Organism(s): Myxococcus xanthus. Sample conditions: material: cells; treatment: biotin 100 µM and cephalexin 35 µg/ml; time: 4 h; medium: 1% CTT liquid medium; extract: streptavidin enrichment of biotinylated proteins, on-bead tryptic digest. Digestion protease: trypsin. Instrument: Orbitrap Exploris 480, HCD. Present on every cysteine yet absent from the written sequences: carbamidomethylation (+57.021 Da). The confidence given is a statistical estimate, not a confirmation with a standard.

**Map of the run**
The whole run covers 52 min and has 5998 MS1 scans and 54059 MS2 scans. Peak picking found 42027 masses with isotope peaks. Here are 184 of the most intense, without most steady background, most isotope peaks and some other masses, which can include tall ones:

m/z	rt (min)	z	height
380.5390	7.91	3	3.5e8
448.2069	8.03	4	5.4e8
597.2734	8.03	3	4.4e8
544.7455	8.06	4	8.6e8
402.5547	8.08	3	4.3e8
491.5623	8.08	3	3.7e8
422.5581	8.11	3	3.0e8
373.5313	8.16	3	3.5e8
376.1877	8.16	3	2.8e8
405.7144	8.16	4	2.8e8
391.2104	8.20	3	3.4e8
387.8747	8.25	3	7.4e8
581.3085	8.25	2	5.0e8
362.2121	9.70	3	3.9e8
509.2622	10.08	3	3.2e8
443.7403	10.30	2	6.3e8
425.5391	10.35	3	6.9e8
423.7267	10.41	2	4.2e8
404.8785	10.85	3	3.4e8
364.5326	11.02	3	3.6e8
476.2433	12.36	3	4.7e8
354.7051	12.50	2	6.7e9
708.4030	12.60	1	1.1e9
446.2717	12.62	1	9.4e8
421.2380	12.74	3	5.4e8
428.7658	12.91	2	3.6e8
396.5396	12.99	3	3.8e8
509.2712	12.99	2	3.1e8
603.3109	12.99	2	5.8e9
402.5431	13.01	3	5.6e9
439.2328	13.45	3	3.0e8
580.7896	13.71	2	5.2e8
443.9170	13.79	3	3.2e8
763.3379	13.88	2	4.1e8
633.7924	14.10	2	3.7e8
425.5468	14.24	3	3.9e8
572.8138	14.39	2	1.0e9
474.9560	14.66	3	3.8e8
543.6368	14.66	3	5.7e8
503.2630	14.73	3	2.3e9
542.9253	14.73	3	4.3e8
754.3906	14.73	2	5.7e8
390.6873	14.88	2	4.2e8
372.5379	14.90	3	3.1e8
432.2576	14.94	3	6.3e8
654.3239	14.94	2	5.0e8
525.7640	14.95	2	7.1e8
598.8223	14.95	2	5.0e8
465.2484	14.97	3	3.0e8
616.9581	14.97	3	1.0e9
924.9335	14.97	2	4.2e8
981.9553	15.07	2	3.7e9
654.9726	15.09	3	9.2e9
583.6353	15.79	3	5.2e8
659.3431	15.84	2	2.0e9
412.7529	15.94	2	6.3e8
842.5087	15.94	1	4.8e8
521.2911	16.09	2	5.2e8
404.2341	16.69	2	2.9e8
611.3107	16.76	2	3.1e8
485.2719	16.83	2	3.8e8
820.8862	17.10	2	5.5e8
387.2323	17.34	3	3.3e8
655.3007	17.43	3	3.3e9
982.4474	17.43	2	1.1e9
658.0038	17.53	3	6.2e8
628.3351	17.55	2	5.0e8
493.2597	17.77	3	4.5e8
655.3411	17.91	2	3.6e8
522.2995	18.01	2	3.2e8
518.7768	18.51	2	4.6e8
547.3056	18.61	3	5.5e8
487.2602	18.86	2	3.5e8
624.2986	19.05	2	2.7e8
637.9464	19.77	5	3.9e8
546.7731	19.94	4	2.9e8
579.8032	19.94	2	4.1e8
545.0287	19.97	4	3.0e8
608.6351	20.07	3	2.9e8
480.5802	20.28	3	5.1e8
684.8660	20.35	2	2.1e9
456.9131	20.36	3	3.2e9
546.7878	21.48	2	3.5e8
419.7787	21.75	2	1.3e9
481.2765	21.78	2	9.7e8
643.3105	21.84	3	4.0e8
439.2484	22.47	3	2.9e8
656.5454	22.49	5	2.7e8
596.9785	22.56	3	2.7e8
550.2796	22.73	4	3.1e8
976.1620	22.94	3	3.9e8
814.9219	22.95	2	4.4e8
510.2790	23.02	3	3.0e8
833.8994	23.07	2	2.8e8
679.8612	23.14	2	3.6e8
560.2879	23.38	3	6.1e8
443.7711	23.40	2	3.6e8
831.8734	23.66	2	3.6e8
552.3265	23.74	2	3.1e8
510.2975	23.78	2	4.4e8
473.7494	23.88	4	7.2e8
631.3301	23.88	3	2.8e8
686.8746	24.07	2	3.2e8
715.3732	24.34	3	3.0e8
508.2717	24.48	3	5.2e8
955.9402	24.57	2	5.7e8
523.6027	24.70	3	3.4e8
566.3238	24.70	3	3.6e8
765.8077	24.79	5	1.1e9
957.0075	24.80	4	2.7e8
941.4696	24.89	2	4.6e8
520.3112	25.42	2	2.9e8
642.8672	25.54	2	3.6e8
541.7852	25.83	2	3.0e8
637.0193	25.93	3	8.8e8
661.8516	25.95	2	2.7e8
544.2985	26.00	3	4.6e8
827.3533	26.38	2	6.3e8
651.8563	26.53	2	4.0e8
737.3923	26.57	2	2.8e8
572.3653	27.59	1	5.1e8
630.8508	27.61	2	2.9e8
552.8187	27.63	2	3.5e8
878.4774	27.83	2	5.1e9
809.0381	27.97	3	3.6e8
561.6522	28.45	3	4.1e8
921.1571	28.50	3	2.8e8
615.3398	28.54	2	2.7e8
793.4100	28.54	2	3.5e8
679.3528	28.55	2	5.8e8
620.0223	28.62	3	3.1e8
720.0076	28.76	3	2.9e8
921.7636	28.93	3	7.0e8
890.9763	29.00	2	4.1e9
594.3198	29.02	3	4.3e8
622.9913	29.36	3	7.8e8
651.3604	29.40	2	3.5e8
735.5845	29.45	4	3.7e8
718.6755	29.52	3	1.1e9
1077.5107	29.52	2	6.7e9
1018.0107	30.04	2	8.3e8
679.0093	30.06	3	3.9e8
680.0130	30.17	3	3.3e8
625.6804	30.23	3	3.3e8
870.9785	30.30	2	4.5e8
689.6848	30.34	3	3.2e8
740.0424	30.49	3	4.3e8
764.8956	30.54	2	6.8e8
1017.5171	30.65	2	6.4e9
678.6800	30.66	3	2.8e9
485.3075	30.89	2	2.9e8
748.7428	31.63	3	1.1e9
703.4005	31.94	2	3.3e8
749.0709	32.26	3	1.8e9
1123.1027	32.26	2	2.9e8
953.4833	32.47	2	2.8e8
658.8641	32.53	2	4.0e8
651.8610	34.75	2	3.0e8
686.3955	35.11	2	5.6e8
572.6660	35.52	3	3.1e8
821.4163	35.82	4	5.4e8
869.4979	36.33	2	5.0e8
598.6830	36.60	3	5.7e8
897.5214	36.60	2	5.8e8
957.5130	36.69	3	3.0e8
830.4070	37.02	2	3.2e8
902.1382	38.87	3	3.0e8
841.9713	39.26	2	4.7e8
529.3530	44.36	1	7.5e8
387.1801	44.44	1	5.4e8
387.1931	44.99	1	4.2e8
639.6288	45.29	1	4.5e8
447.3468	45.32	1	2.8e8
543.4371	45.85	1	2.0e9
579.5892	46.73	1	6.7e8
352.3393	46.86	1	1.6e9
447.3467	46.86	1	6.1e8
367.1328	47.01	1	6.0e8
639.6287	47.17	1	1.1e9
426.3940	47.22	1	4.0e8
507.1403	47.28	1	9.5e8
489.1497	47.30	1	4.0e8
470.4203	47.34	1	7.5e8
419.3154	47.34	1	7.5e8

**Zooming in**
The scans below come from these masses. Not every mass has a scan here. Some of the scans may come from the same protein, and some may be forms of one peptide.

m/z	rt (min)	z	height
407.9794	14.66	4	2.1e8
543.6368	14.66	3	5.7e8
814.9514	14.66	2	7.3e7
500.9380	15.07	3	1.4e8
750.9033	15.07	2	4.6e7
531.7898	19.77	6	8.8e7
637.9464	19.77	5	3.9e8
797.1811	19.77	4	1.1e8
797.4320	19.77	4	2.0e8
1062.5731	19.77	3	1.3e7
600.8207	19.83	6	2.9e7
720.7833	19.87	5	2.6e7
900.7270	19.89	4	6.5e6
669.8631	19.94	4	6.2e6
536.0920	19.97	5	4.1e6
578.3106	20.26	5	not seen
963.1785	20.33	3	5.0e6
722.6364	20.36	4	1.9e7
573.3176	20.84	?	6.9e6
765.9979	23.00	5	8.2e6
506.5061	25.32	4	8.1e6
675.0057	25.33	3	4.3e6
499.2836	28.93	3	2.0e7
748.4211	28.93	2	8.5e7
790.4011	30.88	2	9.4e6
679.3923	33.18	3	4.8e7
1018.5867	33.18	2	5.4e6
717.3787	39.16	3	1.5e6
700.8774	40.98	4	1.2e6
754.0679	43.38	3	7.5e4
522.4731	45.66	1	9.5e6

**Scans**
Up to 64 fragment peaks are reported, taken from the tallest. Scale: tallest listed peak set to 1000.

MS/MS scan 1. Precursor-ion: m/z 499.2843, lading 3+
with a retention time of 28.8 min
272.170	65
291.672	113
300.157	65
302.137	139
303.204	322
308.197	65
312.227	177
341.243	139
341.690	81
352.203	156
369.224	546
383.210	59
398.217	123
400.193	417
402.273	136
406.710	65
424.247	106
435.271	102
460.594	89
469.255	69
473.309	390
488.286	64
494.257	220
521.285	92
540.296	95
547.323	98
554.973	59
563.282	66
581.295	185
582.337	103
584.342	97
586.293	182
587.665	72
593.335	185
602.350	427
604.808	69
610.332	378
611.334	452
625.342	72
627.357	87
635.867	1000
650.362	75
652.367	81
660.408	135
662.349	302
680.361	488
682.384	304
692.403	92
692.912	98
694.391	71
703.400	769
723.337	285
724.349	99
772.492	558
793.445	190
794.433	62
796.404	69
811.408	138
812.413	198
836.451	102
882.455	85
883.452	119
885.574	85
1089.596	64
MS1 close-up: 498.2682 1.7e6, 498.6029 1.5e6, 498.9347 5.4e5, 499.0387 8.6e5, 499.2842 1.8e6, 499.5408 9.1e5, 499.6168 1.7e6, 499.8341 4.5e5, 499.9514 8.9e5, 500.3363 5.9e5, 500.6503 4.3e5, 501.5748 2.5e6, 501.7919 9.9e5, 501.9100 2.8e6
Ion assignments:
y3 +VGK	303.20
y4 +V	402.27
y5 +A	473.31
y6 +E	602.35
y7 +T	703.40
y7²⁺	352.20
y13²⁺	650.36
b6	593.34
b7 +S	680.36
b8 +I	793.45
y6-H2O	584.34
b7-H2O	662.35
a7	652.37
int. LGE	300.16
int. TEA	302.14
int. PPL	308.20
int. PPLGES	581.30
Proposed peptides:
#1 VPPLGESITEAVVGK [99%]
From: Dihydrolipoyllysine-residue succinyltransferase component of 2-oxoglutarate dehydrogenase complex (sucB, Q1CZK2)
Another precursor seems to contribute: HLFAAAAEALEPPR, 3+, precursor 498.27. Ions: y2 272.17, y3 369.22, b3 398.22, b4 469.26, b5 540.30, b6 611.33, y6 682.38, b8 811.41

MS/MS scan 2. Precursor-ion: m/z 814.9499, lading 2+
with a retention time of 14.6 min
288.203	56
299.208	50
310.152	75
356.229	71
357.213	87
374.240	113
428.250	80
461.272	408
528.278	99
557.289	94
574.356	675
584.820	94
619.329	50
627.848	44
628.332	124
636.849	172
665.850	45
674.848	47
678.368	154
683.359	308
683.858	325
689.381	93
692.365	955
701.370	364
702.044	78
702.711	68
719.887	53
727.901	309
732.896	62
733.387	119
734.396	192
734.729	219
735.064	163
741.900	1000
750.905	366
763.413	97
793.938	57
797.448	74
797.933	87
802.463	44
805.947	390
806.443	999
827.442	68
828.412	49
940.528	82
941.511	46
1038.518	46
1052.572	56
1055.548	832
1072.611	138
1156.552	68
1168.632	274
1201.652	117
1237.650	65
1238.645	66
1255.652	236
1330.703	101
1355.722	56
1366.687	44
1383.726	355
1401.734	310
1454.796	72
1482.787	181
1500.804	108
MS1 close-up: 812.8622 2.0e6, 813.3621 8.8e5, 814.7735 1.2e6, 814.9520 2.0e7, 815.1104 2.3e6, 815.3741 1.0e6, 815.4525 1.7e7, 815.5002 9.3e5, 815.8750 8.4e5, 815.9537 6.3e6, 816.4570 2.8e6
Ion assignments:
y3 +QVK	374.24
y4 +S	461.27
y5 +I	574.36
y6 +D	689.38
y7 +L	802.46
y9 +NR	1072.61
y10 +E	1201.65
y11 +E	1330.70
y11²⁺	665.85
y12 +A	1401.73
y12²⁺	701.37
y13 +V	1500.80
y13²⁺	750.91
b3 +KVA	299.21
b4 +E	428.25
b5 +E	557.29
b7 +NR	827.44
b8 +L	940.53
b9 +D	1055.55
b9²⁺	528.28
b10 +I	1168.63
b10²⁺	584.82
b11²⁺ +S	628.33
b12 +Q	1383.73
b12²⁺	692.37
b13 +V	1482.79
b13²⁺	741.90
y3-H2O	356.23
y3-NH3	357.21
b9-NH3	1038.52
b11-H2O	1237.65
b11-NH3	1238.65
b11-H2O²⁺	619.33
b12-NH3	1366.69
b12-H2O²⁺	683.36
b12-NH3²⁺	683.86
b13-H2O²⁺	732.90
b13-NH3²⁺	733.39
a12	1355.72
a13	1454.80
p-H2O²⁺	805.95
p-NH3²⁺	806.44
Proposed peptides:
#1 KVAEENRLDISQVK [99%]
From: Dihydrolipoyllysine-residue succinyltransferase component of 2-oxoglutarate dehydrogenase complex (sucB, Q1CZK2)

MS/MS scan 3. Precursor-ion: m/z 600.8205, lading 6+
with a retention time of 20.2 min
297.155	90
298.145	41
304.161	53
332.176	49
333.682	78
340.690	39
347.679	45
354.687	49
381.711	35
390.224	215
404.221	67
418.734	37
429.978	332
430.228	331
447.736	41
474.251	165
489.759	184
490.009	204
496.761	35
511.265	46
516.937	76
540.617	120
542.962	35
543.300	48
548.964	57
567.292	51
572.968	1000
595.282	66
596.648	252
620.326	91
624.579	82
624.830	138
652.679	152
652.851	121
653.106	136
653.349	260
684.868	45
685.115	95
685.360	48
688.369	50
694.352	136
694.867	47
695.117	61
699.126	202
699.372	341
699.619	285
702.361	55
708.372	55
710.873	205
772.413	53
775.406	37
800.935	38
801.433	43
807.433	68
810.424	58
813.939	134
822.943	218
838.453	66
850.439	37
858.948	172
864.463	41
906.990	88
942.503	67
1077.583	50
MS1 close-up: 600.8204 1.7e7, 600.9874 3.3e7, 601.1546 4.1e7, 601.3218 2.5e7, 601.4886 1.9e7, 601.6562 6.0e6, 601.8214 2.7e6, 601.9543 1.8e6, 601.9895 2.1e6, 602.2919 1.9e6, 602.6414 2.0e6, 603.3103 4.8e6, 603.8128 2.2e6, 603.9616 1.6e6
Ion assignments:
y2 +ER	304.16
y13²⁺	710.87
y13³⁺	474.25
y14³⁺ +Q	516.94
y15²⁺ +A	810.42
y15³⁺	540.62
y16²⁺ +P	858.95
y16³⁺	572.97
y17³⁺ +A	596.65
y18³⁺ +A	620.33
y19³⁺ +P	652.68
b5	595.28
b5²⁺	298.15
b6 +V	694.35
b6²⁺	347.68
b7 +L	807.43
b7²⁺	404.22
b8 +G	864.46
b9²⁺ +Q	496.76
b12²⁺ +LNR	688.37
b14²⁺ +PA	772.41
b15²⁺ +T	822.94
b15³⁺	548.96
b17²⁺ +PA	906.99
b18²⁺ +A	942.50
y13-NH3²⁺	702.36
y16-NH3²⁺	850.44
b15-H2O²⁺	813.94
a5	567.29
int. PAQ	297.16
Proposed peptides:
#1 VHKDDVLGQLNRPATPAAPAQPAGPRPNAAREER [90%]
From: Dihydrolipoyllysine-residue succinyltransferase component of 2-oxoglutarate dehydrogenase complex (sucB, Q1CZK2)

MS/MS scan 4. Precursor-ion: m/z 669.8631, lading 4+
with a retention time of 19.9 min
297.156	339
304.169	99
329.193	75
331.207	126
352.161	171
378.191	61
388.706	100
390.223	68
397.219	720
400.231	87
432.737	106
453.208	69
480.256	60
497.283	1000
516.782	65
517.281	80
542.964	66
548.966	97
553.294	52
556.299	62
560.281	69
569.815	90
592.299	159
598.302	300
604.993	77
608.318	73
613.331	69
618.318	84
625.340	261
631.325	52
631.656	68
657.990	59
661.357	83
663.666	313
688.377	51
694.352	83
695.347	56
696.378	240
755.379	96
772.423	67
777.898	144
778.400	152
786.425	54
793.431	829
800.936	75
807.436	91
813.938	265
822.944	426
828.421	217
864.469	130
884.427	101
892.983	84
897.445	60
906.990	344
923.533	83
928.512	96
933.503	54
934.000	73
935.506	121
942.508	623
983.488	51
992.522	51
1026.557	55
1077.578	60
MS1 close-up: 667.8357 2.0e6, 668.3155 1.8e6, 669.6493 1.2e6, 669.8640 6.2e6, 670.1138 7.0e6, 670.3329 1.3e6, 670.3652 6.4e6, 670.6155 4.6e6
Relative to scan 3, this peptide measures about 923.46 Da lighter. The peaks in common include scan 3's b6, b7, b12²⁺, b14²⁺, b15²⁺, b15³⁺, b17²⁺ and b18²⁺. Shifted by that mass, divided by the ion's charge: scan 3's y16²⁺ to 397.22 (y8²⁺ here).
Ion assignments:
y3 +GPR	329.19
y4 +A	400.23
y5 +P	497.28
y6 +Q	625.34
y7 +A	696.38
y8 +P	793.43
y8²⁺	397.22
y10 +AA	935.51
y11²⁺ +P	516.78
y16²⁺	786.43
b4	480.26
b6 +DV	694.35
b7 +L	807.44
b9 +GQ	992.52
b12²⁺ +LNR	688.38
b14²⁺ +PA	772.42
b15²⁺ +T	822.94
b15³⁺	548.97
b17²⁺ +PA	906.99
b17³⁺	604.99
b18²⁺ +A	942.51
b20²⁺ +PA	1026.56
y6-NH3	608.32
y8-NH3²⁺	388.71
b15-H2O²⁺	813.94
b18-H2O²⁺	933.50
b18-NH3²⁺	934.00
int. PAQ	297.16
y11²⁺ iso1	517.28
Proposed peptides:
#1 VHKDDVLGQLNRPATPAAPAQPAGPR [99%]
From: Dihydrolipoyllysine-residue succinyltransferase component of 2-oxoglutarate dehydrogenase complex (sucB, Q1CZK2)

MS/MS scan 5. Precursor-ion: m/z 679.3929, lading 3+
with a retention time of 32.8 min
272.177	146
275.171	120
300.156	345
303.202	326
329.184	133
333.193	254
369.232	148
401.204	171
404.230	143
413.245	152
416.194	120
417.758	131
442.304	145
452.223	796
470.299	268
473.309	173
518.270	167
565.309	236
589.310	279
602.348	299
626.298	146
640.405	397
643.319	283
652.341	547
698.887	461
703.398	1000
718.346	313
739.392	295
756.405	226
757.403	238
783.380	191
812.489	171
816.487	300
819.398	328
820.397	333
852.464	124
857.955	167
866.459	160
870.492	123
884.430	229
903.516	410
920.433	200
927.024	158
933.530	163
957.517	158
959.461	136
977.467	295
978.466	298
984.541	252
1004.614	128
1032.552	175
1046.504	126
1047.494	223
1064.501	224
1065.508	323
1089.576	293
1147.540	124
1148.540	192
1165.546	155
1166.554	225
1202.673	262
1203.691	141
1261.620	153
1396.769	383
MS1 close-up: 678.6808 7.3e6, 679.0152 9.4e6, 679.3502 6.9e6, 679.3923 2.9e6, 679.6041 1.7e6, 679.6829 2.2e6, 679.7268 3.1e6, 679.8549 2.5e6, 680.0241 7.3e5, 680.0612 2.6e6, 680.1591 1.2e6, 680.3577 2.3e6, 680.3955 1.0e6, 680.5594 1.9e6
Against scan 1, the neutral mass is about 540.33 Da heavier. Recurring here: scan 1's y3, y5, y6 and y7.
Ion assignments:
y3 +VGK	303.20
y5 +AV	473.31
y6 +E	602.35
y7 +T	703.40
y8 +I	816.49
y9 +S	903.52
y10 +E	1032.55
y11 +G	1089.58
y12 +L	1202.67
y14 +PP	1396.77
y14²⁺	698.89
y18²⁺	933.53
b3 +AVE	300.16
b4 +I	413.25
b6 +KV	640.41
b7²⁺ +P	369.23
b8²⁺ +P	417.76
b10 +LG	1004.61
int. TEAV	401.20
int. VEIK	470.30
Proposed peptides:
#1 AVEIKVPPLGESITEAVVGK [99%]
From: Dihydrolipoyllysine-residue succinyltransferase component of 2-oxoglutarate dehydrogenase complex (sucB, Q1CZK2)
Another precursor seems to contribute: INTQWLLTSGTTEANAWK, 3+, precursor 678.68. Ions: b3 329.18, y2 333.19, y3 404.23, y4 518.27, y5 589.31, b5 643.32, b6 756.41, y7 819.40, y9 977.47, y10 1064.50, y11 1165.55

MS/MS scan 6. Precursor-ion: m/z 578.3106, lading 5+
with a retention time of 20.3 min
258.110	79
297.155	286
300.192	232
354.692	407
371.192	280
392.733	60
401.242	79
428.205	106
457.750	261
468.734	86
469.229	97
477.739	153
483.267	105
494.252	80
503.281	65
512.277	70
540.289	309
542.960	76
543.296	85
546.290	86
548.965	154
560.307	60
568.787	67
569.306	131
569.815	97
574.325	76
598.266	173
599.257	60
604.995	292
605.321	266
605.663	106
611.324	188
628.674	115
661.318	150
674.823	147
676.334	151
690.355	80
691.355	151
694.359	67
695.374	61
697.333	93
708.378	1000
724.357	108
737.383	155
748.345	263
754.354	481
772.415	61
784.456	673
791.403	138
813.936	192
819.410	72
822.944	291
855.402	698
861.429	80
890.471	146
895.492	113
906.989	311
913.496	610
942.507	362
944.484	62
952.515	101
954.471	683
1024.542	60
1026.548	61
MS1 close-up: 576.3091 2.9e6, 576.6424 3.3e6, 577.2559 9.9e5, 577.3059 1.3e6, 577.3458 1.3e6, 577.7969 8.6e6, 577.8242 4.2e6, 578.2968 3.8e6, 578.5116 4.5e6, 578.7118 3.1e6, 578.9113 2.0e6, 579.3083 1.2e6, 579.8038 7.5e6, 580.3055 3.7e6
Against scan 4, this peptide measures about 211.09 Da heavier. Recurring here: scan 4's b14²⁺, b15²⁺, b15³⁺, b17²⁺, b17³⁺, b18²⁺ and b20²⁺. Shifted by that mass: that scan's y3 to 540.29 (y5 here), y4 to 611.32 (y6 here), y5 to 708.38 (y7 here).
Ion assignments:
y4	483.27
y5 +G	540.29
y6 +A	611.32
y7 +P	708.38
y7²⁺	354.69
b14²⁺	772.42
b15²⁺ +T	822.94
b15³⁺	548.97
b17²⁺ +PA	906.99
b17³⁺	605.00
b18²⁺ +A	942.51
b18³⁺	628.67
b20²⁺ +PA	1026.55
y7-NH3	691.36
y8-NH3	819.41
y10-NH3²⁺	494.25
b15-H2O²⁺	813.94
int. PAQ	297.16
Proposed peptides:
#1 VHKDDVLGQLNRPATPAAPAQPAGPRPN [90%]
From: Dihydrolipoyllysine-residue succinyltransferase component of 2-oxoglutarate dehydrogenase complex (sucB, Q1CZK2)

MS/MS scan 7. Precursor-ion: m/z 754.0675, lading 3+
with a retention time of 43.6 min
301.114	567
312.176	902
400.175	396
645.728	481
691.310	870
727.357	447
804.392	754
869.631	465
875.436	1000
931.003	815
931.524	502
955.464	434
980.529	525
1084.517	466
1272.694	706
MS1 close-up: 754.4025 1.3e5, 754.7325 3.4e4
Ion assignments:
y2 +HR	312.18
y5 +TYD	691.31
y6 +L	804.39
y7 +A	875.44
y15²⁺	931.00
y16²⁺ +V	980.53
b3 +DGQ	301.11
b4 +V	400.18
b11	1272.69
Proposed peptides:
#1 DGQVVIRPIM(+15.99)FIALTYDHR [25%]
#2 DGQVVIRPIMYIALTYDHR [15%]
#3 something else [60%]
From: a variant or close relative of Dihydrolipoyllysine-residue succinyltransferase component of 2-oxoglutarate dehydrogenase complex (sucB, Q1CZK2), if the peptide is right

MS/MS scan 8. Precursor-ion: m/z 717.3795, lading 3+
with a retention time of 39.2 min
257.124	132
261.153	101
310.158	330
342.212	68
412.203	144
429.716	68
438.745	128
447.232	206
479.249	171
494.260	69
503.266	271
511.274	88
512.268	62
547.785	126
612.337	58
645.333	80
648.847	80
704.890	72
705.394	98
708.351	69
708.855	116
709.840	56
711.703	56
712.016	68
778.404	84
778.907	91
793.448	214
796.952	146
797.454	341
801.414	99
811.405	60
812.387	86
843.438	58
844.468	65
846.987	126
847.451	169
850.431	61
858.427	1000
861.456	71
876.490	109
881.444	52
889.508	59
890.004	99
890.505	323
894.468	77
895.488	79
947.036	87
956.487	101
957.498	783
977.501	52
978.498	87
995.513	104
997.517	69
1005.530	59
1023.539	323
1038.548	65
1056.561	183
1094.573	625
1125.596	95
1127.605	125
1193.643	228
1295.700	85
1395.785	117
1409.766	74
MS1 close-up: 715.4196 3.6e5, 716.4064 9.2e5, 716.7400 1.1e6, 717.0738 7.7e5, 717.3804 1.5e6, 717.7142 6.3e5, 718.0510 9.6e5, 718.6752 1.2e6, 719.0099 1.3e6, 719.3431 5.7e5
Relative to scan 1, this peptide measures about 654.29 Da heavier. Recurring here: scan 1's b8. Shifted by that mass, divided by the ion's charge: that scan's y3 to 957.50 (y6 here), y4 to 1056.56 (y7 here), y5 to 1127.61 (y8 here), y13²⁺ to 977.50 (y16²⁺ here).
Ion assignments:
y2 +NK	261.15
y3 +W	447.23
y4 +K(+226.08)	801.41
y5 +G	858.43
y5²⁺	429.72
y6 +V	957.50
y6²⁺	479.25
y7 +V	1056.56
y8 +A	1127.61
y16²⁺	977.50
b8	793.45
b10 +TE	1023.54
b11 +A	1094.57
b12 +V	1193.64
b9-H2O	876.49
b10-H2O	1005.53
b15-H2O²⁺	843.44
p-NH3³⁺	711.70
int. GK(+226.08)	412.20
int. PPLGE	494.26
Proposed peptides:
#1 VPPLGESITEAVVGK(+226.08)WNK [90%]
From: Dihydrolipoyllysine-residue succinyltransferase component of 2-oxoglutarate dehydrogenase complex (sucB, Q1CZK2)

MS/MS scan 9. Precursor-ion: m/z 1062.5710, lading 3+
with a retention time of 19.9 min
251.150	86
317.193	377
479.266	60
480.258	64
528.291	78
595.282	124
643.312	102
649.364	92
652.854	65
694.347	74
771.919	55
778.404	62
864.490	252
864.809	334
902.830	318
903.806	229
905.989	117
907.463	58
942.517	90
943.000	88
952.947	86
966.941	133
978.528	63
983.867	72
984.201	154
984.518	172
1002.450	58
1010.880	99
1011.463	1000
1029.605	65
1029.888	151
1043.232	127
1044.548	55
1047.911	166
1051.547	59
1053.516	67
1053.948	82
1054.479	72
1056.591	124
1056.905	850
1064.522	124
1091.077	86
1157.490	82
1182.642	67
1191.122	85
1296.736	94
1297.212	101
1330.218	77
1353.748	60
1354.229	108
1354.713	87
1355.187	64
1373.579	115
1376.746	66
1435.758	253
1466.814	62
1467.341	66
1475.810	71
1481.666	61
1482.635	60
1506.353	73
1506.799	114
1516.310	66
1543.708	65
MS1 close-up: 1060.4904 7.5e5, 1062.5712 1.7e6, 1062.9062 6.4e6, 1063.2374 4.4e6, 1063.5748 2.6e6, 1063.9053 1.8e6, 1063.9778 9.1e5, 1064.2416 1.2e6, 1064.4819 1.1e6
Relative to scan 3, the neutral mass is about 414.19 Da lighter. Recurring here: scan 3's b5, b6 and b18²⁺.
Ion assignments:
y3 +AAR	317.19
y5 +PN	528.29
y19²⁺	905.99
y27²⁺	1353.75
y29³⁺ +KD	983.87
b4	480.26
b5 +D	595.28
b6 +V	694.35
b18²⁺	942.52
p-NH3³⁺	1056.91
y29³⁺ iso1	984.20
Proposed peptides:
#1 VHKDDVLGQLNRPATPAAPAQPAGPRPNAAR [55%]
#2 VHKDDVLGQLNRPAAPAAPAQPTGPRPNAAR [5%]
#3 something else [40%]
From: Dihydrolipoyllysine-residue succinyltransferase component of 2-oxoglutarate dehydrogenase complex (sucB, Q1CZK2), if the peptide is right

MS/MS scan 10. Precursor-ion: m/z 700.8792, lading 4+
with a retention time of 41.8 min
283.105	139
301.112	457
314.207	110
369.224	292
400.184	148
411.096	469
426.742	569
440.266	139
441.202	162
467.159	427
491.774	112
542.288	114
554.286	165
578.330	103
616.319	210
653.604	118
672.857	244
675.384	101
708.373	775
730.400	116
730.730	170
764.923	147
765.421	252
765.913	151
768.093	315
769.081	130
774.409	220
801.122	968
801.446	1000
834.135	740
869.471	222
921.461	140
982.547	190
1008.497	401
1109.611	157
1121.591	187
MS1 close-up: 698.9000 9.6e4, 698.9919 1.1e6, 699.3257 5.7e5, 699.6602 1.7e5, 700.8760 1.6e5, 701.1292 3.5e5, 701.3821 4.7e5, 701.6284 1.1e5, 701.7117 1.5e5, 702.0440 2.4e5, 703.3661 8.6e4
Ion assignments:
y7²⁺	426.74
y10²⁺ +TYD	616.32
y11²⁺ +L	672.86
y12²⁺ +A	708.37
y13²⁺ +I	764.92
y18³⁺	730.40
y19³⁺ +I	768.09
y20³⁺ +V	801.12
y21³⁺ +V	834.14
b3 +DGQ	301.11
b4 +V	400.18
b10	1109.61
b19²⁺	1121.59
y5-NH3	542.29
b3-H2O	283.11
y18³⁺ iso1	730.73
y13²⁺ iso1	765.42
Proposed peptides:
#1 DGQVVIRPIMYIALTYDHRLVDGR [75%]
#2 DGQVVIRPIM(+15.99)FIALTYDHRLVDGR [15%]
From: Dihydrolipoyllysine-residue succinyltransferase component of 2-oxoglutarate dehydrogenase complex (sucB, Q1CZK2), if the peptide is right

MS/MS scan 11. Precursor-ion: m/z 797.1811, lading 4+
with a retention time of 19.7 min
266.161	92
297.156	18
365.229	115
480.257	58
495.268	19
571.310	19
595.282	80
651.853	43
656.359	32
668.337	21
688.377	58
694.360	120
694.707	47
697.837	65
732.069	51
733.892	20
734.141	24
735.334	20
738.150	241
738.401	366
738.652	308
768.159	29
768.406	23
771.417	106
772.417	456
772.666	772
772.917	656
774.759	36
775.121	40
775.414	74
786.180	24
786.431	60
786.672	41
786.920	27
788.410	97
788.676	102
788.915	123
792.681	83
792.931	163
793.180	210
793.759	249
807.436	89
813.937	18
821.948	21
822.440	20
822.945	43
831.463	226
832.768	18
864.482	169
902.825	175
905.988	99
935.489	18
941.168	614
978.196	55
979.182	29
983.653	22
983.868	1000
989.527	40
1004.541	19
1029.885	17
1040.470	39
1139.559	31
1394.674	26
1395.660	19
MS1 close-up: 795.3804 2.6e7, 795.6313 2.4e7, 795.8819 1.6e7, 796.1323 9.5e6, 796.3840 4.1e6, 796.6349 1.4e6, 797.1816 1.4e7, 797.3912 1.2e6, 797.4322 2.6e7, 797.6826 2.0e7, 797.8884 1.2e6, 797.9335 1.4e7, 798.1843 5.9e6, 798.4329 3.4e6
Relative to scan 3, the neutral mass is about 414.18 Da lighter. Shared peaks include scan 3's b5, b6, b7, b12²⁺, b14²⁺ and b15²⁺. Shifted by that mass, divided by the ion's charge: that scan's y16²⁺ to 651.85 (y13²⁺ here).
Ion assignments:
y13²⁺	651.85
y16²⁺ +PAA	771.42
y17²⁺ +T	821.95
y19²⁺ +PA	905.99
y20³⁺ +R	656.36
y22³⁺ +LN	732.07
y23³⁺ +Q	774.76
y24³⁺ +G	793.76
y25³⁺ +L	831.46
y26³⁺ +V	864.48
y27³⁺ +D	902.83
y28³⁺ +D	941.17
y29³⁺ +K	983.87
y29⁴⁺	738.15
b3 +VHK	365.23
b4 +D	480.26
b5 +D	595.28
b6 +V	694.36
b7 +L	807.44
b12²⁺	688.38
b14²⁺ +PA	772.42
b15²⁺ +T	822.95
b30³⁺	1004.54
y10-NH3	989.53
y10-NH3²⁺	495.27
b15-H2O²⁺	813.94
p-H2O⁴⁺	792.68
p-NH3⁴⁺	792.93
int. HK	266.16
int. PAQ	297.16
y29⁴⁺ iso1	738.40
y29⁴⁺ iso2	738.65
b14²⁺ iso1	772.92
p-NH3⁴⁺ iso1	793.18
Proposed peptides:
#1 VHKDDVLGQLNRPATPAAPAQPAGPRPNAAR [90%]
From: Dihydrolipoyllysine-residue succinyltransferase component of 2-oxoglutarate dehydrogenase complex (sucB, Q1CZK2)

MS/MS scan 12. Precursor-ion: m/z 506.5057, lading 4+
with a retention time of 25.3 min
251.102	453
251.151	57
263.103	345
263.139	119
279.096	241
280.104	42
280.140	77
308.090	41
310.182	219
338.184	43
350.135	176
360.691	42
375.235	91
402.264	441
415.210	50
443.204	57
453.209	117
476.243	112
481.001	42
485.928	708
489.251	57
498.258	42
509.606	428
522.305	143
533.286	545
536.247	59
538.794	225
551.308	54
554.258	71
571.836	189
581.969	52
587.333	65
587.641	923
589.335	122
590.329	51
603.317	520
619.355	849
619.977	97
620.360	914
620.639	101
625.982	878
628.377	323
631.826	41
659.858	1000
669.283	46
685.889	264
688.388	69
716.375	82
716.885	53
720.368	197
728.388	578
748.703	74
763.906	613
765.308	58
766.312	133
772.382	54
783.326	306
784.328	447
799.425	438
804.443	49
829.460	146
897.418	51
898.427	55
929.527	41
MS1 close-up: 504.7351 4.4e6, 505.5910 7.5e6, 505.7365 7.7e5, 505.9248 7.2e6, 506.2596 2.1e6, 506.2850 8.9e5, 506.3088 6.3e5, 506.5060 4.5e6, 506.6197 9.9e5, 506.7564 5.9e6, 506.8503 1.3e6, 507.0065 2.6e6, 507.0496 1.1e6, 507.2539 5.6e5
Ion assignments:
y6	720.37
y6²⁺	360.69
y9²⁺ +SLR	538.79
y10²⁺ +E	603.32
y11²⁺ +L	659.86
y12²⁺ +H	728.39
y12³⁺	485.93
y13²⁺ +A	763.91
y13³⁺	509.61
y14²⁺ +A	799.43
y14³⁺	533.29
y15³⁺ +Y	587.64
y16³⁺ +D	625.98
b2 +FD	263.10
int. DY-CO	251.10
int. HL	251.15
int. VY	263.14
int. DY	279.10
int. AAH	280.14
int. DYA	350.14
int. YAAH	443.20
Proposed peptides:
#1 FDYAAHLESLRPVYGER [99%]
From: Aminotransferase (BHS09_00990, A0AAE6FUU5)
Another precursor seems to contribute: HSLDTNNIPFLSR, 3+, precursor 505.26. Ions: b3 338.18, y3 375.24, b4 453.21, y4 522.31, b5 554.26, y5 619.36

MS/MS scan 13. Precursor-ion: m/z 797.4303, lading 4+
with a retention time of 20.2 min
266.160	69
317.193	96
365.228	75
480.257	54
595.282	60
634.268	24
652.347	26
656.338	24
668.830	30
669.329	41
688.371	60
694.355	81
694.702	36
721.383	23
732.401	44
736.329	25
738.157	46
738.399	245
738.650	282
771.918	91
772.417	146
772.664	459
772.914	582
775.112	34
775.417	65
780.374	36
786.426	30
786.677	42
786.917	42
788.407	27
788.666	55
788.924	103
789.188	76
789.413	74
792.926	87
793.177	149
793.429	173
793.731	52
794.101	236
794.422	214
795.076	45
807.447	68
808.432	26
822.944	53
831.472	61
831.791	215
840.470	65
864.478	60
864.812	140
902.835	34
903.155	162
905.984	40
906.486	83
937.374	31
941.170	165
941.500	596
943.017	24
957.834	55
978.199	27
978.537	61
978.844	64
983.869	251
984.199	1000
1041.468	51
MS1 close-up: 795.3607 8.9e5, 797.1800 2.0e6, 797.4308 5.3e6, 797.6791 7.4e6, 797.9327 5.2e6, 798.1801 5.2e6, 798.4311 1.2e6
Compared with scan 11, the neutral mass is about 1.00 Da heavier. Recurring here: scan 11's b3, b4, b5, b6, b7, b12²⁺, b14²⁺ and b15²⁺. Shifted by that mass, divided by the ion's charge: that scan's y13²⁺ to 652.35, y16²⁺ to 771.92, y19²⁺ to 906.49, y22³⁺ to 732.40, y24³⁺ to 794.10.
Ion assignments:
y3 +AAR	317.19
y13²⁺	652.35
y16²⁺ +PAA	771.92
y19²⁺ +PAT	906.49
y21³⁺ +NR	694.70
y22³⁺ +L	732.40
y24³⁺ +GQ	794.10
y25³⁺ +L	831.79
y26³⁺ +V	864.81
y27³⁺ +D	903.16
y28³⁺ +D	941.50
y29³⁺ +K	984.20
y29⁴⁺	738.40
y30⁴⁺ +H	772.66
b3 +VHK	365.23
b4 +D	480.26
b5 +D	595.28
b6 +V	694.36
b7 +L	807.45
b12²⁺	688.37
b14²⁺ +PA	772.42
b15²⁺ +T	822.94
b7-H2O	789.41
p-H2O⁴⁺	792.93
p-NH3⁴⁺	793.18
int. HK	266.16
y29⁴⁺ iso1	738.65
y30⁴⁺ iso1	772.91
p-NH3⁴⁺ iso1	793.43
Proposed peptides:
#1 VHKDDVLGQLNRPATPAAPAQPAGPRPN(+0.98)AAR [70%]
#2 VHKDDVLGQLNRPATPAAPAQ(+0.98)PAGPRPNAAR [5%]
#3 something else [25%]
From: Dihydrolipoyllysine-residue succinyltransferase component of 2-oxoglutarate dehydrogenase complex (sucB, Q1CZK2), if the peptide is right

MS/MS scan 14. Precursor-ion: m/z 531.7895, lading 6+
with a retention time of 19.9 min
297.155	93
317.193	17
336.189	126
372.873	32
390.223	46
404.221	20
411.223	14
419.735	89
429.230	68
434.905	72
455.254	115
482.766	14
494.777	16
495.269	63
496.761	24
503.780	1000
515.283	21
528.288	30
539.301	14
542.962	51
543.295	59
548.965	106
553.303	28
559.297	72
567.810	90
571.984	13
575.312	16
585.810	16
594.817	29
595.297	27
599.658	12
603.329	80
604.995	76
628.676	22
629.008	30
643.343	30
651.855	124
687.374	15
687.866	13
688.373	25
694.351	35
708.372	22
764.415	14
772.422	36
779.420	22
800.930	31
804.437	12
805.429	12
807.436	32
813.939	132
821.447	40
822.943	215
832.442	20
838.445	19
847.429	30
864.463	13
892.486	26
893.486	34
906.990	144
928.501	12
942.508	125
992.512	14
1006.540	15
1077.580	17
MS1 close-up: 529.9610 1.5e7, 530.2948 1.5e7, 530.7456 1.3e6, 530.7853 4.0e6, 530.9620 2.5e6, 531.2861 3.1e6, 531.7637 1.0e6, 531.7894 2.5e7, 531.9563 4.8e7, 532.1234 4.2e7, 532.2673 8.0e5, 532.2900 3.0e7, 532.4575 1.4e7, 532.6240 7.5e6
The same neutral mass as scan 11, in a different charge state and at about the same time. Recurring here: scan 11's b6, b7, b12²⁺, b14²⁺, b15²⁺ and y13²⁺.
Ion assignments:
y3 +AAR	317.19
y5 +PN	528.29
y8²⁺ +GPR	419.74
y9²⁺ +A	455.25
y10²⁺ +P	503.78
y10³⁺	336.19
y11²⁺ +Q	567.81
y12²⁺ +A	603.33
y13²⁺ +P	651.86
y13³⁺	434.91
y14²⁺ +A	687.37
b6	694.35
b7 +L	807.44
b7²⁺	404.22
b8 +G	864.46
b9 +Q	992.51
b9²⁺	496.76
b10²⁺ +L	553.30
b12²⁺ +NR	688.37
b14²⁺ +PA	772.42
b14³⁺	515.28
b15²⁺ +T	822.94
b15³⁺	548.97
b17²⁺ +PA	906.99
b17³⁺	605.00
b18²⁺ +A	942.51
b18³⁺	628.68
y7-NH3	764.42
y8-NH3²⁺	411.22
y10-NH3²⁺	495.27
y11-NH3²⁺	559.30
y12-NH3²⁺	594.82
y13-NH3²⁺	643.34
b8-NH3	847.43
b15-H2O²⁺	813.94
int. PAQ	297.16
b18³⁺ iso1	629.01
Proposed peptides:
#1 VHKDDVLGQLNRPATPAAPAQPAGPRPNAAR [99%]
From: Dihydrolipoyllysine-residue succinyltransferase component of 2-oxoglutarate dehydrogenase complex (sucB, Q1CZK2)

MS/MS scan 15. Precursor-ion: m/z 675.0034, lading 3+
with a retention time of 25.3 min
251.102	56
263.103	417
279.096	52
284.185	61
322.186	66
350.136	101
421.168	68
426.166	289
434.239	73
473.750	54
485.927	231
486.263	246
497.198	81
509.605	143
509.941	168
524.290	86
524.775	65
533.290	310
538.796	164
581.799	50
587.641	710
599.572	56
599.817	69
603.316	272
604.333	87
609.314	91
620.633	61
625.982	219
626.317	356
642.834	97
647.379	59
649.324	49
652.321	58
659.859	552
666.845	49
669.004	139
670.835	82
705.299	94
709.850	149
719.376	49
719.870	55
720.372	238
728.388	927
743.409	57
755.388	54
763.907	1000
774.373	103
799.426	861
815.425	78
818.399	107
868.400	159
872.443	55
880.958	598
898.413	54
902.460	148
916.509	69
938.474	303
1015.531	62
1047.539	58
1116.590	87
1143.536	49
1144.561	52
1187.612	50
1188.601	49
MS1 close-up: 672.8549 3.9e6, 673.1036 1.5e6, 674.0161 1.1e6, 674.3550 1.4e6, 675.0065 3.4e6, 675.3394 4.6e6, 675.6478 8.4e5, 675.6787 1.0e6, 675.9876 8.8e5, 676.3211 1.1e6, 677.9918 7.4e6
The same neutral mass as scan 12, in a different charge state and at about the same time. The peaks in common include that scan's y10²⁺, y11²⁺, y12²⁺, y13²⁺, y14²⁺, y14³⁺, y15³⁺ and y16³⁺.
Ion assignments:
y6	720.37
y9²⁺ +SLR	538.80
y10²⁺ +E	603.32
y11²⁺ +L	659.86
y12²⁺ +H	728.39
y13²⁺ +A	763.91
y14²⁺ +A	799.43
y14³⁺	533.29
y15²⁺ +Y	880.96
y15³⁺	587.64
y16²⁺ +D	938.47
y16³⁺	625.98
b2 +FD	263.10
b3 +Y	426.17
b4 +A	497.20
b6 +AH	705.30
b11²⁺	652.32
y10-H2O	1187.61
y10-NH3	1188.60
y12-NH3²⁺	719.87
y13-NH3²⁺	755.39
y15-NH3²⁺	872.44
p-H2O³⁺	669.00
int. DY-CO	251.10
int. DY	279.10
int. AHL	322.19
int. DYA	350.14
y16³⁺ iso1	626.32
Proposed peptides:
#1 FDYAAHLESLRPVYGER [99%]
From: Aminotransferase (BHS09_00990, A0AAE6FUU5)

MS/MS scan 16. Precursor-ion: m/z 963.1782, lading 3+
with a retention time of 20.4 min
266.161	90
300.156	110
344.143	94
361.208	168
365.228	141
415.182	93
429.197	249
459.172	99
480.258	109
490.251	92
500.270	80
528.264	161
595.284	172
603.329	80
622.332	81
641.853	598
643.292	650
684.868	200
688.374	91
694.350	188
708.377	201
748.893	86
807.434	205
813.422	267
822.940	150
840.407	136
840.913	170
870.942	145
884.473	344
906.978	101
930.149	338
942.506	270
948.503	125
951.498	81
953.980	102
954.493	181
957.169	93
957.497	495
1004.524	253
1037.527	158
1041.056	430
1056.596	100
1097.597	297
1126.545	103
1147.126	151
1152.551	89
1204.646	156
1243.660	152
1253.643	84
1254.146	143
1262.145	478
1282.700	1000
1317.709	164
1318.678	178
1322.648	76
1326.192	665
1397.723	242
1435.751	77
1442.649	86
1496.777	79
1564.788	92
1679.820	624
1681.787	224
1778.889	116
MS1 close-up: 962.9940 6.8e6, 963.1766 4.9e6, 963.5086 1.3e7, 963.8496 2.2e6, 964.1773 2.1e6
Same neutral mass as scan 6, at another charge and at about the same time. The peaks in common include scan 6's b15²⁺, b17²⁺, b18²⁺ and y7.
Ion assignments:
y7	708.38
y10 +PAQ	1004.52
y13 +PAA	1243.66
y13²⁺	622.33
y19²⁺	948.50
y21²⁺ +GQ	1041.06
y22²⁺ +L	1097.60
y23²⁺ +V	1147.13
y24²⁺ +D	1204.65
y25²⁺ +D	1262.15
y26²⁺ +K	1326.19
y26³⁺	884.47
b3 +VHK	365.23
b4 +D	480.26
b5 +D	595.28
b6 +V	694.35
b7 +L	807.43
b12²⁺	688.37
b15²⁺ +PAT	822.94
b17²⁺ +PA	906.98
b18²⁺ +A	942.51
y15-H2O	1397.72
y25-NH3²⁺	1253.64
y26-NH3²⁺	1317.71
p-H2O³⁺	957.17
p-NH3³⁺	957.50
int. HK	266.16
y25-NH3²⁺ iso1	1254.15
Proposed peptides:
#1 VHKDDVLGQLNRPATPAAPAQPAGPRPN [90%]
From: Dihydrolipoyllysine-residue succinyltransferase component of 2-oxoglutarate dehydrogenase complex (sucB, Q1CZK2)

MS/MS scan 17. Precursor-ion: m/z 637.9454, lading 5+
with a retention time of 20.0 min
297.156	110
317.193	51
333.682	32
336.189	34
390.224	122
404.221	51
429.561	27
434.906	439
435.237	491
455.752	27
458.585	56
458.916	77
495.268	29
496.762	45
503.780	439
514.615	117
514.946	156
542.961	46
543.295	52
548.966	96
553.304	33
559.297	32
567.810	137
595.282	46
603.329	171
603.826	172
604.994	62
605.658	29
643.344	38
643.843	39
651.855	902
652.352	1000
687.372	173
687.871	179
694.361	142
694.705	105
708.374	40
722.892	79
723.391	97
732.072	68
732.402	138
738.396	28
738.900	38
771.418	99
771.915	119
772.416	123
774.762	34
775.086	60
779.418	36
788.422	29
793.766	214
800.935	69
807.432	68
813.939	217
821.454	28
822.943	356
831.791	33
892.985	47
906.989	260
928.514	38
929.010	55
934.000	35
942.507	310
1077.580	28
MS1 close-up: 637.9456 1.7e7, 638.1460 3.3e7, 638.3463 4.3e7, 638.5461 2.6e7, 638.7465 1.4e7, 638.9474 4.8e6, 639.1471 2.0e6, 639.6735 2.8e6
The same neutral mass as scan 14, in a different charge state and at about the same time. Shared peaks include that scan's y3, y10²⁺, y10³⁺, y11²⁺, y12²⁺, y13²⁺, y13³⁺ and y14²⁺.
Ion assignments:
y3 +AAR	317.19
y10²⁺	503.78
y10³⁺	336.19
y11²⁺ +Q	567.81
y12²⁺ +A	603.33
y13²⁺ +P	651.86
y13³⁺	434.91
y14²⁺ +A	687.37
y14³⁺	458.59
y15²⁺ +A	722.89
y16²⁺ +P	771.42
y16³⁺	514.62
y22³⁺	732.07
y23³⁺ +Q	774.76
y24³⁺ +G	793.77
b5	595.28
b7 +VL	807.43
b7²⁺	404.22
b9²⁺ +GQ	496.76
b10²⁺ +L	553.30
b14²⁺	772.42
b15²⁺ +T	822.94
b15³⁺	548.97
b17²⁺ +PA	906.99
b17³⁺	604.99
b18²⁺ +A	942.51
y10-NH3²⁺	495.27
y11-NH3²⁺	559.30
y13-NH3²⁺	643.34
b15-H2O²⁺	813.94
b18-NH3²⁺	934.00
int. PAQ	297.16
y13³⁺ iso1	435.24
y14³⁺ iso1	458.92
y16³⁺ iso1	514.95
y12²⁺ iso1	603.83
y13-NH3²⁺ iso1	643.84
y13²⁺ iso1	652.35
y14²⁺ iso1	687.87
y15²⁺ iso1	723.39
y22³⁺ iso1	732.40
y16²⁺ iso1	771.92
Proposed peptides:
#1 VHKDDVLGQLNRPATPAAPAQPAGPRPNAAR [99%]
From: Dihydrolipoyllysine-residue succinyltransferase component of 2-oxoglutarate dehydrogenase complex (sucB, Q1CZK2)

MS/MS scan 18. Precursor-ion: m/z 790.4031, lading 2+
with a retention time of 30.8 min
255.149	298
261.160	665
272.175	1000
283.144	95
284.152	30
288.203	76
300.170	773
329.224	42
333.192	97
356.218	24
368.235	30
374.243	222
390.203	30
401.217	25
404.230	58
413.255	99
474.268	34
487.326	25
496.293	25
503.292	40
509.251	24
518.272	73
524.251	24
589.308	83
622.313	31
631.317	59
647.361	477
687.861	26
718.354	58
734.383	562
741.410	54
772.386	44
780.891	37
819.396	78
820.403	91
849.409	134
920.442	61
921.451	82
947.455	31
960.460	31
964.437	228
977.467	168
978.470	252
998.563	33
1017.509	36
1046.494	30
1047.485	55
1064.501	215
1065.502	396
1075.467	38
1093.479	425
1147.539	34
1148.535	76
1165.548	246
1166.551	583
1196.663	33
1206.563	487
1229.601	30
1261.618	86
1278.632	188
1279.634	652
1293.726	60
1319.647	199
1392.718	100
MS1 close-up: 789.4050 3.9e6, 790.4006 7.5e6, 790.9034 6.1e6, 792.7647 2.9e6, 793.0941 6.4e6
Ion assignments:
y2 +LR	288.20
y4 +GE	474.27
y6 +PY	734.38
y7 +D	849.41
y8 +D	964.44
y9 +E	1093.48
y10 +L	1206.56
y11 +I	1319.65
b2 +FL	261.16
b3 +I	374.24
b4 +L	487.33
y9-H2O	1075.47
int. ILE	356.22
Proposed peptides:
#1 FLILEDDPYGELR [99%]
From: Aminotransferase (BHS09_00990, A0AAE6FUU5)

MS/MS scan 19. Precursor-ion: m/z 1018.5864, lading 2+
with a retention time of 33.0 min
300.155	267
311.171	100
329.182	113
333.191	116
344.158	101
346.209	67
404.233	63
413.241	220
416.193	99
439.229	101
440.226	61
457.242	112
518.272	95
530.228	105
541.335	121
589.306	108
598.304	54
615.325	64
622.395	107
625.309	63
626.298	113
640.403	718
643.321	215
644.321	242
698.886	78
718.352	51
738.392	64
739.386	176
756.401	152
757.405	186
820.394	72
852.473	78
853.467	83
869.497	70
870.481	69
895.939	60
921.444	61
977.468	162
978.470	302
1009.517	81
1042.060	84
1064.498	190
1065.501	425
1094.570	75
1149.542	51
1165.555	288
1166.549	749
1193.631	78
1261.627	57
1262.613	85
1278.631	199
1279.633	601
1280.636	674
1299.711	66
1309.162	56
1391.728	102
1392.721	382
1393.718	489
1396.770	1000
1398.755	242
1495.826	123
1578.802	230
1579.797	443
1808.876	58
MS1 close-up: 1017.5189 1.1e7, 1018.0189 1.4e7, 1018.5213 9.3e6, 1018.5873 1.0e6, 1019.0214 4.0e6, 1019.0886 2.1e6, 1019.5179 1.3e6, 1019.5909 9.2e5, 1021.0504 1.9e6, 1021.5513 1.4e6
Same neutral mass as scan 5, in a different charge state and at about the same time. Shared peaks include that scan's b3, b4, b6, y14 and y14²⁺.
Ion assignments:
y13	1299.71
y14 +P	1396.77
y14²⁺	698.89
y15 +V	1495.83
b3 +AVE	300.16
b4 +I	413.24
b5 +K	541.34
b6 +V	640.40
b6-H2O	622.40
Proposed peptides:
#1 AVEIKVPPLGESITEAVVGK [90%]
From: Dihydrolipoyllysine-residue succinyltransferase component of 2-oxoglutarate dehydrogenase complex (sucB, Q1CZK2)
Another precursor seems to contribute: INTQWLLTSGTTEANAWK, 2+, precursor 1017.52. Ions: b3 329.18, y2 333.19, b4 457.24, y4 518.27, y5 589.31, b5 643.32, y6 718.35, b6 756.40, y9 977.47, y10 1064.50, y11 1165.56, y12 1278.63

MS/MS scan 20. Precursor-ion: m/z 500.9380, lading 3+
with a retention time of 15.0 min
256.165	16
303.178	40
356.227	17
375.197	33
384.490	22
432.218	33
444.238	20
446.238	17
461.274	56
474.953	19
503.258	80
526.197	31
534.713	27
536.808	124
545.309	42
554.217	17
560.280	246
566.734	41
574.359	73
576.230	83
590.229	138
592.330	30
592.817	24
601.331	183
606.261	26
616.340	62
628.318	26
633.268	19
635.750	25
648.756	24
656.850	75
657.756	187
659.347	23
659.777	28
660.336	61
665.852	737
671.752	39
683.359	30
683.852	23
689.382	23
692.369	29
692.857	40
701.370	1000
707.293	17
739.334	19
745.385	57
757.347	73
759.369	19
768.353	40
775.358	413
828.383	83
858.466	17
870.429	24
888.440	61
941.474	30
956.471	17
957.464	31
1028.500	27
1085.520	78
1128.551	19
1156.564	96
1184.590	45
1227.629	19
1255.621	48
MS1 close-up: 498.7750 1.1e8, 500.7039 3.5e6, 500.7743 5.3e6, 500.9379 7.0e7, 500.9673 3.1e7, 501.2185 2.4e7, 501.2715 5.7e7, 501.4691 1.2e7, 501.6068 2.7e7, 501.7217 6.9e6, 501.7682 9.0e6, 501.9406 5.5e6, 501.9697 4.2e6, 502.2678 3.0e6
Against scan 2, the neutral mass is about 128.09 Da lighter. The peaks in common include scan 2's y4, y5, y6, y11²⁺ and y12²⁺. Shifted by that mass, divided by the ion's charge: scan 2's b12 to 1255.62 (b11 here), b12²⁺ to 628.32 (b11²⁺ here).
Ion assignments:
y4	461.27
y5 +I	574.36
y6 +D	689.38
y9²⁺ +NRL	536.81
y10²⁺ +E	601.33
y11²⁺ +E	665.85
y11³⁺	444.24
y12²⁺ +A	701.37
b11	1255.62
b11²⁺	628.32
y3-H2O	356.23
y10-H2O²⁺	592.33
y10-NH3²⁺	592.82
y11-H2O²⁺	656.85
y12-H2O²⁺	692.37
y12-NH3²⁺	692.86
a11	1227.63
Proposed peptides:
#1 VAEENRLDISQVK [99%]
From: Dihydrolipoyllysine-residue succinyltransferase component of 2-oxoglutarate dehydrogenase complex (sucB, Q1CZK2)
Another precursor seems to contribute: AALELAEQR, 2+, precursor 500.77. Ions: b3 256.17, y2 303.18, y3 432.22, y4 503.26, y5 616.34, y6 745.39, y7 858.47

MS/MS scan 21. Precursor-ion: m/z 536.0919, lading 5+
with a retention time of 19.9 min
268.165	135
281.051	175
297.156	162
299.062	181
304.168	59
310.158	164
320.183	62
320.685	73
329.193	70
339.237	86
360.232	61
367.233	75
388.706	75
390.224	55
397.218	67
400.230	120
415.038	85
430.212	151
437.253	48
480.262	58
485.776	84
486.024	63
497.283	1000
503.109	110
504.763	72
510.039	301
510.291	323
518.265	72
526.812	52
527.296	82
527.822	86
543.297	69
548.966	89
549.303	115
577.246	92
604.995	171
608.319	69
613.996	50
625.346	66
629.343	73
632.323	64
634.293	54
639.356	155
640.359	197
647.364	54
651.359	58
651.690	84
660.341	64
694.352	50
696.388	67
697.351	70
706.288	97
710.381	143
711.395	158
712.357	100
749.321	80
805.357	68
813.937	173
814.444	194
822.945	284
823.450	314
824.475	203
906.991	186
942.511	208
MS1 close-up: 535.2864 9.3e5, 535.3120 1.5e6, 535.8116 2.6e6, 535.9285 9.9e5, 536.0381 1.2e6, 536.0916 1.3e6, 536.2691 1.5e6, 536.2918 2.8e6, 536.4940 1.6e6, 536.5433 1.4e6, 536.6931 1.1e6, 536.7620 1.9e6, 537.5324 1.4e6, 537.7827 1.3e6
The same neutral mass as scan 4, in a different charge state and at about the same time. Shared peaks include scan 4's b17²⁺, b17³⁺, b18²⁺, y3, y4, y5, y6 and y8²⁺.
Ion assignments:
y3 +GPR	329.19
y4 +A	400.23
y5 +P	497.28
y6 +Q	625.35
y8²⁺ +PA	397.22
y14²⁺	651.36
b4	480.26
b6 +DV	694.35
b15²⁺	822.95
b15³⁺	548.97
b17²⁺ +PA	906.99
b17³⁺	605.00
b18²⁺ +A	942.51
y6-NH3	608.32
y8-NH3²⁺	388.71
b15-H2O²⁺	813.94
int. PAQ	297.16
b15³⁺ iso1	549.30
b15-H2O²⁺ iso1	814.44
b15²⁺ iso1	823.45
Proposed peptides:
#1 VHKDDVLGQLNRPATPAAPAQPAGPR [90%]
From: Dihydrolipoyllysine-residue succinyltransferase component of 2-oxoglutarate dehydrogenase complex (sucB, Q1CZK2)

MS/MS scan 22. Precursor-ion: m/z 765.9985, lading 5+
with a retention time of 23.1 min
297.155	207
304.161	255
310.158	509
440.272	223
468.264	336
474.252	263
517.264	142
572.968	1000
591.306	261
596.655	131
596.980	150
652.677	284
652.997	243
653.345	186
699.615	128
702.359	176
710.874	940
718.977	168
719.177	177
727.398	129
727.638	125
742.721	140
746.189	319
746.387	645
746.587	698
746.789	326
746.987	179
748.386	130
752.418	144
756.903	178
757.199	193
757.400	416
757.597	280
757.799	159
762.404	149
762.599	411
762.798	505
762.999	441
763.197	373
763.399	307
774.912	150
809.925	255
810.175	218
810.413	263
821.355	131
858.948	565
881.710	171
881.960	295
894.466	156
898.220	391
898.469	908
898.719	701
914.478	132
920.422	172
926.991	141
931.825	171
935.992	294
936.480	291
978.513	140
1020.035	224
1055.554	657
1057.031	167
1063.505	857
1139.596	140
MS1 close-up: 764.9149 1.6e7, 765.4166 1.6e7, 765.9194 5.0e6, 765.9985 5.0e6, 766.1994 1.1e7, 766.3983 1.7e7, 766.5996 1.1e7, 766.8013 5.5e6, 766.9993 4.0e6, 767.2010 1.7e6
Ion assignments:
y2 +ER	304.16
y13²⁺	710.87
y13³⁺	474.25
y14²⁺ +Q	774.91
y15²⁺ +A	810.41
y16²⁺ +P	858.95
y16³⁺	572.97
y17²⁺ +A	894.47
y17³⁺	596.66
y19²⁺ +PA	978.51
y19³⁺	652.68
y27³⁺	931.83
y33⁵⁺	746.19
b3 +VHK(+226.08)	591.31
b5 +DD	821.36
b6 +V	920.42
b7²⁺ +L	517.26
b15²⁺	935.99
b17²⁺ +PA	1020.04
b18²⁺ +A	1055.55
b20²⁺ +PA	1139.60
y12-H2O²⁺	653.35
y13-NH3²⁺	702.36
b15-H2O²⁺	926.99
p-H2O⁵⁺	762.40
p-NH3⁵⁺	762.60
int. PAQ	297.16
y33⁵⁺ iso1	746.39
y33⁵⁺ iso2	746.59
y33⁵⁺ iso3	746.79
p-NH3⁵⁺ iso1	762.80
p-NH3⁵⁺ iso2	763.00
p-NH3⁵⁺ iso3	763.20
Proposed peptides:
#1 VHK(+226.08)DDVLGQLNRPATPAAPAQPAGPRPNAAREER [35%]
#2 something else [65%]
From: Dihydrolipoyllysine-residue succinyltransferase component of 2-oxoglutarate dehydrogenase complex (sucB, Q1CZK2), if the peptide is right

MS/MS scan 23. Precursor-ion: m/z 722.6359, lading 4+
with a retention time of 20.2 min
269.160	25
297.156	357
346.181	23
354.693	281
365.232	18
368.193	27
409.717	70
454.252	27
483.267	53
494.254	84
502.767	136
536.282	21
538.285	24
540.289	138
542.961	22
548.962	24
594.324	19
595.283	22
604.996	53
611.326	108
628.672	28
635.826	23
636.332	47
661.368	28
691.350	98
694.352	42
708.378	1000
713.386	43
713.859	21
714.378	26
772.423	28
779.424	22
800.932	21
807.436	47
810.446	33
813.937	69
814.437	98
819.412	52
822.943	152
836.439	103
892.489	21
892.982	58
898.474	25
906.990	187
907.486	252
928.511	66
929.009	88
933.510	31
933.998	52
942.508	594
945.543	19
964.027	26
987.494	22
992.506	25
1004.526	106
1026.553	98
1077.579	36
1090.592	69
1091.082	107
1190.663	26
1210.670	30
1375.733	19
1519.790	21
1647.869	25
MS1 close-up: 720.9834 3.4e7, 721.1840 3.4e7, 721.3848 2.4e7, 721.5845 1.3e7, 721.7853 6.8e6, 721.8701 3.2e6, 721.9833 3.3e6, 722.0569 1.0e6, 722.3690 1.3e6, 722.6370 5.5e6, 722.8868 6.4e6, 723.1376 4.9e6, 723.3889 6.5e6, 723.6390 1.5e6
The same neutral mass as scan 16, at another charge and at about the same time. The peaks in common include that scan's b5, b6, b7, b15²⁺, b17²⁺, b18²⁺, y7 and y10.
Ion assignments:
y4	483.27
y5 +G	540.29
y6 +A	611.33
y7 +P	708.38
y7²⁺	354.69
y8 +Q	836.44
y10 +PA	1004.53
y10²⁺	502.77
y11²⁺ +A	538.29
b3 +VHK	365.23
b5 +DD	595.28
b6 +V	694.35
b7 +L	807.44
b12	1375.73
b14²⁺ +PA	772.42
b15²⁺ +T	822.94
b15³⁺	548.96
b17²⁺ +PA	906.99
b17³⁺	605.00
b18²⁺ +A	942.51
b18³⁺	628.67
b20²⁺ +PA	1026.55
b21²⁺ +Q	1090.59
y7-NH3	691.35
y7-NH3²⁺	346.18
y8-NH3	819.41
y10-NH3	987.49
y10-NH3²⁺	494.25
b15-H2O²⁺	813.94
b15-NH3²⁺	814.44
b17-NH3²⁺	898.47
b18-H2O²⁺	933.51
b18-NH3²⁺	934.00
int. PAQ	297.16
int. APAQ	368.19
int. PAAPAQ	536.28
b17²⁺ iso1	907.49
Proposed peptides:
#1 VHKDDVLGQLNRPATPAAPAQPAGPRPN [99%]
From: Dihydrolipoyllysine-residue succinyltransferase component of 2-oxoglutarate dehydrogenase complex (sucB, Q1CZK2)

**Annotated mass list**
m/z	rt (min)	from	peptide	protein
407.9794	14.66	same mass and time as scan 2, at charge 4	KVAEENRLDISQVK	sucB
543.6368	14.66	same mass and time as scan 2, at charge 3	KVAEENRLDISQVK	sucB
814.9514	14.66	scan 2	KVAEENRLDISQVK	sucB
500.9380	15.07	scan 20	VAEENRLDISQVK	sucB
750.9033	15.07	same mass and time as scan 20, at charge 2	VAEENRLDISQVK	sucB
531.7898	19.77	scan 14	VHKDDVLGQLNRPATPAAPAQPAGPRPNAAR	sucB
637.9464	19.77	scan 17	VHKDDVLGQLNRPATPAAPAQPAGPRPNAAR	sucB
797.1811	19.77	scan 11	VHKDDVLGQLNRPATPAAPAQPAGPRPNAAR	sucB
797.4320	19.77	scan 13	VHKDDVLGQLNRPATPAAPAQPAGPRPN(+0.98)AAR (uncertain)	sucB, if the peptide is right
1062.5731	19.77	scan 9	VHKDDVLGQLNRPATPAAPAQPAGPRPNAAR (uncertain)	sucB, if the peptide is right
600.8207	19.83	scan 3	VHKDDVLGQLNRPATPAAPAQPAGPRPNAAREER	sucB
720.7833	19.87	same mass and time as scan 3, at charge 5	VHKDDVLGQLNRPATPAAPAQPAGPRPNAAREER	sucB
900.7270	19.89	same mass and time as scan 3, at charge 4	VHKDDVLGQLNRPATPAAPAQPAGPRPNAAREER	sucB
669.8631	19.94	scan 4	VHKDDVLGQLNRPATPAAPAQPAGPR	sucB
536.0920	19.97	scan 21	VHKDDVLGQLNRPATPAAPAQPAGPR	sucB
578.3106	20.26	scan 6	VHKDDVLGQLNRPATPAAPAQPAGPRPN	sucB
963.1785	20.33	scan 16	VHKDDVLGQLNRPATPAAPAQPAGPRPN	sucB
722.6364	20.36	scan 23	VHKDDVLGQLNRPATPAAPAQPAGPRPN	sucB
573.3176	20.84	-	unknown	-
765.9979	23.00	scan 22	VHK(+226.08)DDVLGQLNRPATPAAPAQPAGPRPNAAREER (only a guess)	sucB, if the peptide is right
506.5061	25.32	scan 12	FDYAAHLESLRPVYGER	Aminotransferase (A0AAE6FUU5)
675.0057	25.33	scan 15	FDYAAHLESLRPVYGER	Aminotransferase (A0AAE6FUU5)
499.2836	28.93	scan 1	VPPLGESITEAVVGK	sucB
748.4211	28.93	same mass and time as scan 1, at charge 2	VPPLGESITEAVVGK	sucB
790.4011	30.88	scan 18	FLILEDDPYGELR	Aminotransferase (A0AAE6FUU5)
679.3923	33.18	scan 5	AVEIKVPPLGESITEAVVGK	sucB
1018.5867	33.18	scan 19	AVEIKVPPLGESITEAVVGK	sucB
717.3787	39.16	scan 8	VPPLGESITEAVVGK(+226.08)WNK	sucB
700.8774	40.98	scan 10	DGQVVIRPIMYIALTYDHRLVDGR (uncertain)	sucB, if the peptide is right
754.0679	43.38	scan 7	DGQVVIRPIM(+15.99)FIALTYDHR (only a guess)	a variant or close relative of sucB, if the peptide is right
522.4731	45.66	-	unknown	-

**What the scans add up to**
- Scans 1, 2, 3, 4, 5, 6, 8, 11, 14, 16, 17, 19, 20, 21 and 23: 9 peptides of Dihydrolipoyllysine-residue succinyltransferase component of 2-oxoglutarate dehydrogenase complex (sucB, Q1CZK2). These scans cover residues 2-24, 117-130 and 138-171 of its 398 residues. Scans 7, 9, 10, 13 and 22 may belong here too.
- Scans 12, 15 and 18: 2 peptides of Aminotransferase (BHS09_00990, A0AAE6FUU5). These scans cover residues 210-222 and 295-311 of its 406 residues.